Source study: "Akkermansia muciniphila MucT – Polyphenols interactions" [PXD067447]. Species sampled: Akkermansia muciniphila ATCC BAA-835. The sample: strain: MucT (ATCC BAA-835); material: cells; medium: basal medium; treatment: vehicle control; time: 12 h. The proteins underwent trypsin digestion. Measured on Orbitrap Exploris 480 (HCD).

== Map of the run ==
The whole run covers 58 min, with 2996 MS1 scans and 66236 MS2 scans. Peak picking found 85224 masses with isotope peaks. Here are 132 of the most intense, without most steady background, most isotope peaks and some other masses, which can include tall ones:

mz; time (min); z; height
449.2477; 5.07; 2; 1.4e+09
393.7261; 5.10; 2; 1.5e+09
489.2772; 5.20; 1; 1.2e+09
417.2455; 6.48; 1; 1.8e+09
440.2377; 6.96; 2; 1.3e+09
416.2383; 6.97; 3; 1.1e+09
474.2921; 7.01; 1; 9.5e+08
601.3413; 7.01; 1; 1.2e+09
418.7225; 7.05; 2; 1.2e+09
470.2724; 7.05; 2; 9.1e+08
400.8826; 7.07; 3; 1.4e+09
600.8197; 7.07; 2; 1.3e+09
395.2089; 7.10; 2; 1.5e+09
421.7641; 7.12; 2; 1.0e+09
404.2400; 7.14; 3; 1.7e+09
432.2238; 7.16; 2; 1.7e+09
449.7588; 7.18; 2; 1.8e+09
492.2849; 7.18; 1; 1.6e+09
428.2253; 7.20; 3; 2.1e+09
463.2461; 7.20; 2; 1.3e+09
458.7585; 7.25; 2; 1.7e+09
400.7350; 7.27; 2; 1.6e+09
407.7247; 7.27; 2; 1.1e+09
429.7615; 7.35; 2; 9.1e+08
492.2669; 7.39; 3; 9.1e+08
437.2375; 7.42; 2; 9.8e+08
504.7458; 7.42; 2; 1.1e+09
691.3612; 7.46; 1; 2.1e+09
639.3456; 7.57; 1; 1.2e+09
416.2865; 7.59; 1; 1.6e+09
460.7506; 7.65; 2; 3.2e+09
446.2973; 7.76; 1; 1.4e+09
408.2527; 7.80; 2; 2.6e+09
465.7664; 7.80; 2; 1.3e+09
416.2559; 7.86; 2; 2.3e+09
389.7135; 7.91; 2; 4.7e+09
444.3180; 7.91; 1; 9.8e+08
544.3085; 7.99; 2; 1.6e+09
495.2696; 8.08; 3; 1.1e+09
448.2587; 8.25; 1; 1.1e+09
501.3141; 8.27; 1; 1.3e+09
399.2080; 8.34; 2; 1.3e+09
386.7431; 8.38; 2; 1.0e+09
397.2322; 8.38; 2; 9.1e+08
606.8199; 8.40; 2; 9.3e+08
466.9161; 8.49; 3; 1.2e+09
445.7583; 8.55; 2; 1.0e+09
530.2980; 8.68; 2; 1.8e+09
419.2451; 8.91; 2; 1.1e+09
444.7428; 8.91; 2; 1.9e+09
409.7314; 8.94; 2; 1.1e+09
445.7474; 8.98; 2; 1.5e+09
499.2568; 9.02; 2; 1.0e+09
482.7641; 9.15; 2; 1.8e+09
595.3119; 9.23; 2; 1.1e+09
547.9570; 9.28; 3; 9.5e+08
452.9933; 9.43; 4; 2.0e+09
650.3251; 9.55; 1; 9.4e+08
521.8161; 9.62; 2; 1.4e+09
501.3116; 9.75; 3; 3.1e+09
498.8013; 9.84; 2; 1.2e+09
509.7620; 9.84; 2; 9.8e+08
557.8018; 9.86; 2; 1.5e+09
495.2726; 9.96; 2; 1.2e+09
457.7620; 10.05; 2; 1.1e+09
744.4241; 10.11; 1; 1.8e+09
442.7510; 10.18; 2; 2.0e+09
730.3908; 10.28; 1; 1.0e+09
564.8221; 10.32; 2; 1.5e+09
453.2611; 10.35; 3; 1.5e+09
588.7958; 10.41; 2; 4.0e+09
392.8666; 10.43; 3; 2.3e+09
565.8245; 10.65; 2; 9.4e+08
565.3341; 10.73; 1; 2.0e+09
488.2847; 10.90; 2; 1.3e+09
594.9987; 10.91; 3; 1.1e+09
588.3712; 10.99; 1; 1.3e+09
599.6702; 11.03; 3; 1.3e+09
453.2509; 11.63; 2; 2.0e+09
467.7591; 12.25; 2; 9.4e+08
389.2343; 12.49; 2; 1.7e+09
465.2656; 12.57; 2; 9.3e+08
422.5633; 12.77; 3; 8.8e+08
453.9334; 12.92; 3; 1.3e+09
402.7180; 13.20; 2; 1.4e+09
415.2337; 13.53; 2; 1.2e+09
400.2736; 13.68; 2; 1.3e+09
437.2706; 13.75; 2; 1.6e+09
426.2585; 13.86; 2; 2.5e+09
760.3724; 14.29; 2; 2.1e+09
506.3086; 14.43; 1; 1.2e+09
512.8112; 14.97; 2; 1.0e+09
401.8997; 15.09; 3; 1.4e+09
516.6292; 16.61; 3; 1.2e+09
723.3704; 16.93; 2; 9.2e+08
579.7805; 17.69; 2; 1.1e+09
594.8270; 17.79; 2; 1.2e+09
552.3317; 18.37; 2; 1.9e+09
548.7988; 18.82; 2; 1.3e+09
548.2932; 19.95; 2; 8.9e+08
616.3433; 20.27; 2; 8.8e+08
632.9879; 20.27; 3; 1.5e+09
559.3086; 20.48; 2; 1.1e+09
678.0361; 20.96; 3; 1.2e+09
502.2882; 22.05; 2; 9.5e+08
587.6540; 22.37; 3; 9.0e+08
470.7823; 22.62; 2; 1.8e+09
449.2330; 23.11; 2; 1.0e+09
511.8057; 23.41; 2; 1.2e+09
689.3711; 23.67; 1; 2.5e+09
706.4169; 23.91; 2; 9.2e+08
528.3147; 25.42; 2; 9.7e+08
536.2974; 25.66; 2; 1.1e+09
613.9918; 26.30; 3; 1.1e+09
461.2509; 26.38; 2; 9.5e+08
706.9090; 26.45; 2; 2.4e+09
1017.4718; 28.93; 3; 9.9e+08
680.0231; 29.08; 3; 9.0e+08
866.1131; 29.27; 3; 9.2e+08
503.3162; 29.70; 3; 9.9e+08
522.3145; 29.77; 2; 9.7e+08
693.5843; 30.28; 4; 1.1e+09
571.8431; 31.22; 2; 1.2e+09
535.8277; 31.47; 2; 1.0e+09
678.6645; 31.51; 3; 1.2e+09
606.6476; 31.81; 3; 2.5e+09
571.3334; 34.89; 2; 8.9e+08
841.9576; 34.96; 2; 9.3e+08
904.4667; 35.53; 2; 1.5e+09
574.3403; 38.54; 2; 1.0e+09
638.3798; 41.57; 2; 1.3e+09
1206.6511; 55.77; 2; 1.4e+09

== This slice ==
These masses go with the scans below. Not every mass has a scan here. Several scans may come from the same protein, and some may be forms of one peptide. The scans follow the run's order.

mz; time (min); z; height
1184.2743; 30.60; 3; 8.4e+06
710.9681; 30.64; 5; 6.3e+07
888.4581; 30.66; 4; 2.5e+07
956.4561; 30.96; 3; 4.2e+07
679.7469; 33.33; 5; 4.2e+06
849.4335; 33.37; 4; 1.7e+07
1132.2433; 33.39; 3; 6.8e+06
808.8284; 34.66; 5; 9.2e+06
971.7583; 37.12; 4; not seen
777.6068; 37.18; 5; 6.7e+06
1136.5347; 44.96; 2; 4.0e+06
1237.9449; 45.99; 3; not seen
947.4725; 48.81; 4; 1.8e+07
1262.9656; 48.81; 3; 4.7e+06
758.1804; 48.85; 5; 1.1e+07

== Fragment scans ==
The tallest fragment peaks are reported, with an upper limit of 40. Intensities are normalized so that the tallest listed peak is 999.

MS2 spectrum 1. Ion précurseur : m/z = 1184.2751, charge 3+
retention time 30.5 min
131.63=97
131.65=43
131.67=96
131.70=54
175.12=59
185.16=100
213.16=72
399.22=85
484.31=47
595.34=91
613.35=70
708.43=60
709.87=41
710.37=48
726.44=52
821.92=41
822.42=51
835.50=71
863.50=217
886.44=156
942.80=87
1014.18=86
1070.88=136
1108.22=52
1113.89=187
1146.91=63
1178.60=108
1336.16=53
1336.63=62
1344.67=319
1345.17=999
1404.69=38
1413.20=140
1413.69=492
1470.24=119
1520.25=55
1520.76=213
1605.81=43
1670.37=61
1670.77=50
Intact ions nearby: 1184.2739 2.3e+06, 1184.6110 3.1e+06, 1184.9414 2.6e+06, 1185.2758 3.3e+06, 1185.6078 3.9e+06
Plausible peptides:
1. LVEGITLHPIYNKWDEHSPVMPAGQFPYRR, 85%
2. other, 15%
Peak assignments: [(175.12, "y1 +R"), (709.87, "y12²⁺"), (821.92, "y14²⁺ +HS"), (886.44, "y15²⁺ +E"), (1344.67, "y22²⁺"), (1520.25, "y25²⁺ +TLH"), (213.16, "b2 +LV"), (399.22, "b4 +EG"), (613.35, "b6 +IT"), (726.44, "b7 +L"), (863.50, "b8 +H"), (595.34, "b6-H2O"), (708.43, "b7-H2O"), (1520.76, "b27-NH3²⁺"), (185.16, "a2"), (835.50, "a8"), (1178.60, "parent-NH3³⁺"), (710.37, "y12²⁺+i"), (822.42, "y14²⁺+i"), (1345.17, "y22²⁺+i")]

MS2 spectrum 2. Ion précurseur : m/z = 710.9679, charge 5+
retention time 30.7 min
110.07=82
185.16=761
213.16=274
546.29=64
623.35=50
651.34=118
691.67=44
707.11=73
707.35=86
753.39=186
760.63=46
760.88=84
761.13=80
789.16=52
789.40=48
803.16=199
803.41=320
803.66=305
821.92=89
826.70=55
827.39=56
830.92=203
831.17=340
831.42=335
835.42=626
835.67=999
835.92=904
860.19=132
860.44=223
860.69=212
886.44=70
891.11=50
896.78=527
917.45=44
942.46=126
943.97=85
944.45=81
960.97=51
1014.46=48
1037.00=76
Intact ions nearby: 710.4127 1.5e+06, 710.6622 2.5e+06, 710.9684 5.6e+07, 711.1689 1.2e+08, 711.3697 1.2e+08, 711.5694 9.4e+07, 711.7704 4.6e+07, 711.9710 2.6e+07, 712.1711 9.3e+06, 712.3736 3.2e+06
The same neutral mass as scan 1, at another charge and at about the same time. Recurring here: that scan's b2, y14²⁺ and y15²⁺.
Plausible peptides:
1. LVEGITLHPIYNKWDEHSPVMPAGQFPYRR, 70%
2. LVEGITLHPIYNKWDEHAPVM(+15.99)PAGQFPYRR, 20%
Different peptides fit this precursor.
Peak assignments under the best match: [(546.29, "y9²⁺"), (753.39, "y13²⁺"), (821.92, "y14²⁺ +H"), (886.44, "y15²⁺ +E"), (1037.00, "y17²⁺ +WD"), (691.67, "y17³⁺"), (896.78, "y22³⁺"), (942.46, "y23³⁺ +H"), (213.16, "b2 +LV"), (185.16, "a2"), (110.07, "imm H")]

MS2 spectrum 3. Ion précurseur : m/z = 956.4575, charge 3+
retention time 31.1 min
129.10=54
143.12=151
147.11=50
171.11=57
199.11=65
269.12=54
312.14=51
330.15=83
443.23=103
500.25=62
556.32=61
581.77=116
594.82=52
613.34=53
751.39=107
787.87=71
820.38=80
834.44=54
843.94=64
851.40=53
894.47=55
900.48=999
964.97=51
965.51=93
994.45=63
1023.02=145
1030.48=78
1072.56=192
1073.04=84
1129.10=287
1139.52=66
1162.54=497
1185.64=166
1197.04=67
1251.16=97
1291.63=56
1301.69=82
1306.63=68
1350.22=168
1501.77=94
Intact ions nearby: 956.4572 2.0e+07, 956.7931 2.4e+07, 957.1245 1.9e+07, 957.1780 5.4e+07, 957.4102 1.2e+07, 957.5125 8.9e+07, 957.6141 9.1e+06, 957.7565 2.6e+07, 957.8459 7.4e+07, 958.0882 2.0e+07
Plausible peptides:
1. ALGYMEKPC(+71.04)EIAQSIPASSPEDFNAK, 30%
2. other, 70%
Peak assignments: [(147.11, "y1 +K"), (820.38, "y7"), (994.45, "y9 +SS"), (1162.54, "y11 +PA"), (581.77, "y11²⁺"), (1306.63, "b11"), (129.10, "y1-H2O"), (787.87, "b14-H2O²⁺")]

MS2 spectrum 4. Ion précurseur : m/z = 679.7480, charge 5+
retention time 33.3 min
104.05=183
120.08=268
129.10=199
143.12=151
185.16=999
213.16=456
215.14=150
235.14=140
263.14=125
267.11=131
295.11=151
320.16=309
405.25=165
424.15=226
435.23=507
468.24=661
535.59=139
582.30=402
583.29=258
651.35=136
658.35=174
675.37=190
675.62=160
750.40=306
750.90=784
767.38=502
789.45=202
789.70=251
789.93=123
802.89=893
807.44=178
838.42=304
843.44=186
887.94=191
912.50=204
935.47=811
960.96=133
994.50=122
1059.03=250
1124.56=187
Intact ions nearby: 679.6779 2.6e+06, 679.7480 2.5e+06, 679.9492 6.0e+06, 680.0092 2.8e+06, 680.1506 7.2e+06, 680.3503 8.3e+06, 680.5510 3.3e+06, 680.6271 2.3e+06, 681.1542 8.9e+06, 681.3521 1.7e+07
Plausible peptides:
1. LVEGITLHPIYNKWDEHSPVMPAGQFPYR, 55%
2. LVEGITLHPIYNKWDEHAPVM(+15.99)PAGQFPYR, 35%
Different peptides fit this precursor.
Peak assignments under the best match: [(435.23, "y3 +PYR"), (582.30, "y4 +F"), (767.38, "y6 +GQ"), (838.42, "y7 +A"), (935.47, "y8 +P"), (468.24, "y8²⁺"), (213.16, "b2 +LV"), (185.16, "a2"), (215.14, "int IT"), (104.05, "imm M"), (120.08, "imm F")]

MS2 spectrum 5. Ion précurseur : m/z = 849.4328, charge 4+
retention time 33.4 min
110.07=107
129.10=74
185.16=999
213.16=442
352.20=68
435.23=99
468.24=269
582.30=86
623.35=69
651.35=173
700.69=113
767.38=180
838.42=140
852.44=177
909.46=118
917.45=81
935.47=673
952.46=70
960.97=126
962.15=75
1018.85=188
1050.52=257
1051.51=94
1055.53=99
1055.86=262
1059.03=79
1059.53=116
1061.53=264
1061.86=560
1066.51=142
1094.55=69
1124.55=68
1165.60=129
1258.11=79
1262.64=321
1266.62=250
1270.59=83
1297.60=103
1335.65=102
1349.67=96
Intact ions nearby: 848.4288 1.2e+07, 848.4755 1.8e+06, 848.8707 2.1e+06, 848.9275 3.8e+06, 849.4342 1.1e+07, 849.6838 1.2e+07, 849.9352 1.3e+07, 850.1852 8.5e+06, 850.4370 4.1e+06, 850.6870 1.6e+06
Plausible peptides:
1. LVEGITLHPIYNKWDEHSPVMPAGQFPYR, 90%
Peak assignments: [(435.23, "y3 +PYR"), (582.30, "y4 +F"), (767.38, "y6 +GQ"), (838.42, "y7 +A"), (935.47, "y8 +P"), (468.24, "y8²⁺"), (1066.51, "y9 +M"), (1262.64, "y11 +PV"), (1349.67, "y12 +S"), (1266.62, "y21²⁺"), (1061.53, "y27³⁺"), (1094.55, "y28³⁺ +V"), (213.16, "b2 +LV"), (1258.11, "y21-NH3²⁺"), (185.16, "a2"), (352.20, "int TLH"), (110.07, "imm H"), (1061.86, "y27³⁺+i")]

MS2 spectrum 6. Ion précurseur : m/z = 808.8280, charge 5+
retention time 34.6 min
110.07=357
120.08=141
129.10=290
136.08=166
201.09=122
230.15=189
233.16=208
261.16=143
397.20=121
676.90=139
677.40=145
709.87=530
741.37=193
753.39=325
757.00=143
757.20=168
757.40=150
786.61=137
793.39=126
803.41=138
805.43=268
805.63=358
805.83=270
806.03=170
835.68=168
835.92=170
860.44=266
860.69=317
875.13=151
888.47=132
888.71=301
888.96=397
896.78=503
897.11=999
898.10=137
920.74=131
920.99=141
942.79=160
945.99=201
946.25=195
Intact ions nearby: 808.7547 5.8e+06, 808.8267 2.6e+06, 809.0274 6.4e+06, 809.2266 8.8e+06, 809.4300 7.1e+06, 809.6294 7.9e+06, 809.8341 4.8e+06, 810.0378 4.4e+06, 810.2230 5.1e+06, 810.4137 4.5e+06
Plausible peptides:
1. LFTKLVEGITLHPIYNKWDEHSPVMPAGQFPYRR, 60%
2. other, 40%
Peak assignments: [(709.87, "y12²⁺"), (753.39, "y13²⁺ +S"), (896.78, "y22³⁺"), (261.16, "b2 +LF"), (676.90, "b12²⁺"), (233.16, "a2"), (805.43, "parent-NH3⁵⁺"), (110.07, "imm H"), (120.08, "imm F"), (136.08, "imm Y"), (677.40, "b12²⁺+i"), (805.63, "parent-NH3⁵⁺+i"), (805.83, "parent-NH3⁵⁺+2i"), (806.03, "parent-NH3⁵⁺+3i"), (897.11, "y22³⁺+i")]

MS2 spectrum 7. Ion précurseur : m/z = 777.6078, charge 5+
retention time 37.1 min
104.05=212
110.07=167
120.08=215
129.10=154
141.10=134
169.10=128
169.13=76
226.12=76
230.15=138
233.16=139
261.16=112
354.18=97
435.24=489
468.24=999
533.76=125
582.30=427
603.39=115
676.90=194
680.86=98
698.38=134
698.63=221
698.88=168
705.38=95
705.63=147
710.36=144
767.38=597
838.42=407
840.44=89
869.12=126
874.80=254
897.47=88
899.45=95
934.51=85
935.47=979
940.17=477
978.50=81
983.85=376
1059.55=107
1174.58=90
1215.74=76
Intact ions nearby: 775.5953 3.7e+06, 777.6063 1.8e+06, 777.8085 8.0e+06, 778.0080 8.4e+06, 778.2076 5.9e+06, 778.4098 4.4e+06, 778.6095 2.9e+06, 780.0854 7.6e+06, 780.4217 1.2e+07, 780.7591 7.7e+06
Relative to scan 5, the neutral mass is about 489.30 Da heavier. Shared peaks include scan 5's y3, y4, y6, y7, y8 and y8²⁺.
Plausible peptides:
1. LFTKLVEGITLHPIYNKWDEHSPVMPAGQFPYR, 85%
2. other, 15%
Peak assignments: [(435.24, "y3 +PYR"), (582.30, "y4 +F"), (710.36, "y5 +Q"), (767.38, "y6 +G"), (838.42, "y7 +A"), (935.47, "y8 +P"), (468.24, "y8²⁺"), (533.76, "y9²⁺ +M"), (261.16, "b2 +LF"), (603.39, "b5 +TKL"), (1215.74, "b11"), (676.90, "b12²⁺ +H"), (874.80, "b22³⁺"), (940.17, "b24³⁺ +PV"), (983.85, "b25³⁺ +M"), (233.16, "a2"), (141.10, "int PA-CO"), (169.10, "int PA"), (226.12, "int PAG"), (230.15, "int TK"), (354.18, "int PAGQ"), (104.05, "imm M"), (110.07, "imm H"), (120.08, "imm F")]

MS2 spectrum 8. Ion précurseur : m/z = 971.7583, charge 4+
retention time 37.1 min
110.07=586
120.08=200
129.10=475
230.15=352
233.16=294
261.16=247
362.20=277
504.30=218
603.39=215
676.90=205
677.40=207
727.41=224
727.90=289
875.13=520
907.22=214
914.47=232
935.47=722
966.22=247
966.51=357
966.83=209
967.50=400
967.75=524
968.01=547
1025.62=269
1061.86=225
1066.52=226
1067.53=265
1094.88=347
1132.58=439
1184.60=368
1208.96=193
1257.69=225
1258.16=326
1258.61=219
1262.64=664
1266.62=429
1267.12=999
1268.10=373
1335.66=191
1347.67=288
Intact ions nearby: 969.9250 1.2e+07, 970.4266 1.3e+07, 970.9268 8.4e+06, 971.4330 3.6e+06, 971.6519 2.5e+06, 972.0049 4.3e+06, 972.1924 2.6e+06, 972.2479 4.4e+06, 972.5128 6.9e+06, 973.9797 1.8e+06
The same neutral mass as scan 7, at another charge and at about the same time. The peaks in common include that scan's b2, b5, b12²⁺ and y8.
Plausible peptides:
1. LFTKLVEGITLHPIYNKWDEHSPVMPAGQFPYR, 60%
2. other, 40%
Peak assignments: [(935.47, "y8"), (1066.52, "y9 +M"), (1262.64, "y11 +PV"), (1266.62, "y21²⁺"), (261.16, "b2 +LF"), (362.20, "b3 +T"), (603.39, "b5 +KL"), (676.90, "b12²⁺"), (233.16, "a2"), (967.50, "parent-NH3⁴⁺"), (110.07, "imm H"), (120.08, "imm F"), (677.40, "b12²⁺+i"), (967.75, "parent-NH3⁴⁺+i"), (968.01, "parent-NH3⁴⁺+2i"), (1067.53, "y9+i"), (1267.12, "y21²⁺+i")]

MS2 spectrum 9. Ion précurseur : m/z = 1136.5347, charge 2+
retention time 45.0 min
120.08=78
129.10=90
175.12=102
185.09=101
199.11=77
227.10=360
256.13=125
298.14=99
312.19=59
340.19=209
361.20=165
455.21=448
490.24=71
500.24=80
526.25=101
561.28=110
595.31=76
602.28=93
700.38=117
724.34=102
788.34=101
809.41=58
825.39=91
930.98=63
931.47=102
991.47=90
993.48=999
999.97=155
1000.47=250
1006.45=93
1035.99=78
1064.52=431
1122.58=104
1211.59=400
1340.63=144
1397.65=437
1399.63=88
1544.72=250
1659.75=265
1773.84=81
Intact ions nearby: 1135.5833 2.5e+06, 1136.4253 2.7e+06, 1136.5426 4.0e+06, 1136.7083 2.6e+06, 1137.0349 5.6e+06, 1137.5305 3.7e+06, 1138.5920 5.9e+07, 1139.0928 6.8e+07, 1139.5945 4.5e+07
Plausible peptides:
1. TTAPEIDFGEFAPATYAEWR, 99%
Peak assignments: [(175.12, "y1 +R"), (361.20, "y2 +W"), (490.24, "y3 +E"), (561.28, "y4 +A"), (724.34, "y5 +Y"), (825.39, "y6 +T"), (993.48, "y8 +PA"), (1064.52, "y9 +A"), (1211.59, "y10 +F"), (1340.63, "y11 +E"), (1397.65, "y12 +G"), (1544.72, "y13 +F"), (1659.75, "y14 +D"), (999.97, "y17²⁺ +PEI"), (500.24, "b5"), (185.09, "b2-H2O"), (256.13, "b3-H2O"), (595.31, "b6-H2O"), (199.11, "int PE-CO"), (227.10, "int PE"), (298.14, "int APE"), (340.19, "int PEI"), (455.21, "int PEID"), (602.28, "int PEIDF"), (120.08, "imm F"), (1000.47, "y17²⁺+i")]

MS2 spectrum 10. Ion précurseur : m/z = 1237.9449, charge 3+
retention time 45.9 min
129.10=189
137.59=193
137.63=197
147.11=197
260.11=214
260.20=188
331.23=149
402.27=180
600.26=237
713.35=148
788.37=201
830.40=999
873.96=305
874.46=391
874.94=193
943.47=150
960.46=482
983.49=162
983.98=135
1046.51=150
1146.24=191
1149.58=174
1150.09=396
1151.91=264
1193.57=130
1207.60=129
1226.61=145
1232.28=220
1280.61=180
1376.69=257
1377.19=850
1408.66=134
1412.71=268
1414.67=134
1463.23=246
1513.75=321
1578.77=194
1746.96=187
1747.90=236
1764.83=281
Plausible peptides:
1. MQQGNKTTAPEIDFGEFAPATYAEWREAAVAALK, 90%
Peak assignments: [(147.11, "y1 +K"), (260.20, "y2 +L"), (331.23, "y3 +A"), (402.27, "y4 +A"), (873.96, "y16²⁺"), (1149.58, "y21²⁺"), (1376.69, "y25²⁺"), (260.11, "b2 +MQ"), (788.37, "b7"), (960.46, "b9 +TA"), (1414.67, "b13"), (129.10, "y1-H2O"), (1232.28, "parent-NH3³⁺"), (1150.09, "y21²⁺+i")]

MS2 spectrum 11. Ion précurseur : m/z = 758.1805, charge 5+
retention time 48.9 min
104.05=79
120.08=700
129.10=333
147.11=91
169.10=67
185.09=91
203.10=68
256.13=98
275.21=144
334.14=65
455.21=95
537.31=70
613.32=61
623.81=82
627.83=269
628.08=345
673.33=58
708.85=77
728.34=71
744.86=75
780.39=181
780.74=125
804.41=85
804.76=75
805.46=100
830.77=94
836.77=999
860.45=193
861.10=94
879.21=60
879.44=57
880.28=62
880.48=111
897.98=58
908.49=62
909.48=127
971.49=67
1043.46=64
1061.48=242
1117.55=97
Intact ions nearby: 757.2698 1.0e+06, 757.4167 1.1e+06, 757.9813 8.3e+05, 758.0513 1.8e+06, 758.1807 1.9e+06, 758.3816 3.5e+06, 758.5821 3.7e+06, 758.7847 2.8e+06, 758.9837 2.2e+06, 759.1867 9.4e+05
Plausible peptides:
1. TTAPEIDFGEFAPATYAEWREAAVAALKGADFDKK, 90%
Peak assignments: [(147.11, "y1 +K"), (275.21, "y2 +K"), (537.31, "y4 +FD"), (780.39, "y7 +GAD"), (908.49, "y8 +K"), (780.74, "y21³⁺"), (804.41, "y22³⁺ +A"), (836.77, "y23³⁺ +P"), (860.45, "y24³⁺ +A"), (909.48, "y25³⁺ +F"), (971.49, "y27³⁺ +GE"), (203.10, "b2 +TT"), (613.32, "b6"), (728.34, "b7 +D"), (1061.48, "b10 +FGE"), (129.10, "y1-H2O"), (185.09, "b2-H2O"), (256.13, "b3-H2O"), (1043.46, "b10-H2O"), (169.10, "int AP"), (334.14, "int FGE"), (455.21, "int PEID"), (120.08, "imm F")]

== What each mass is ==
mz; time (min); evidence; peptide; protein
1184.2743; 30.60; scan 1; LVEGITLHPIYNKWDEHSPVMPAGQFPYRR; Methylmalonyl-CoA mutase (B2UNS9)
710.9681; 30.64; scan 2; LVEGITLHPIYNKWDEHSPVMPAGQFPYRR (uncertain); Methylmalonyl-CoA mutase (B2UNS9), if the peptide is right
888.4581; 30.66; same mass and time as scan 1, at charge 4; LVEGITLHPIYNKWDEHSPVMPAGQFPYRR; Methylmalonyl-CoA mutase (B2UNS9)
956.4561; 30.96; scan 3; ALGYMEKPC(+71.04)EIAQSIPASSPEDFNAK (only a guess); Methylmalonyl-CoA mutase (B2UNS9), if the peptide is right
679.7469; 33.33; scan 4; LVEGITLHPIYNKWDEHSPVMPAGQFPYR (uncertain); Methylmalonyl-CoA mutase (B2UNS9), if the peptide is right
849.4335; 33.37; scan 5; LVEGITLHPIYNKWDEHSPVMPAGQFPYR; Methylmalonyl-CoA mutase (B2UNS9)
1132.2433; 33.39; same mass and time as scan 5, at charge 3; LVEGITLHPIYNKWDEHSPVMPAGQFPYR; Methylmalonyl-CoA mutase (B2UNS9)
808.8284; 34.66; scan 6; LFTKLVEGITLHPIYNKWDEHSPVMPAGQFPYRR (uncertain); Methylmalonyl-CoA mutase (B2UNS9), if the peptide is right
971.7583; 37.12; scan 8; LFTKLVEGITLHPIYNKWDEHSPVMPAGQFPYR (uncertain); Methylmalonyl-CoA mutase (B2UNS9), if the peptide is right
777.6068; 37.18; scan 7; LFTKLVEGITLHPIYNKWDEHSPVMPAGQFPYR; Methylmalonyl-CoA mutase (B2UNS9)
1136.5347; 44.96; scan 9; TTAPEIDFGEFAPATYAEWR; Methylmalonyl-CoA mutase (B2UNS9)
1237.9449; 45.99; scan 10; MQQGNKTTAPEIDFGEFAPATYAEWREAAVAALK; Methylmalonyl-CoA mutase (B2UNS9)
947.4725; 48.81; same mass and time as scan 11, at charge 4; TTAPEIDFGEFAPATYAEWREAAVAALKGADFDKK; Methylmalonyl-CoA mutase (B2UNS9)
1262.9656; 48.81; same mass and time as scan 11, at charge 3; TTAPEIDFGEFAPATYAEWREAAVAALKGADFDKK; Methylmalonyl-CoA mutase (B2UNS9)
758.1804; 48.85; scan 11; TTAPEIDFGEFAPATYAEWREAAVAALKGADFDKK; Methylmalonyl-CoA mutase (B2UNS9)

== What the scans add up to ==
- Scans 1, 5, 7, 9, 10 and 11: 6 peptides of Methylmalonyl-CoA mutase (Amuc_1984, B2UNS9). These scans cover residues 1-75 of its 684 residues. Scans 2, 3, 4, 6 and 8 may belong here too.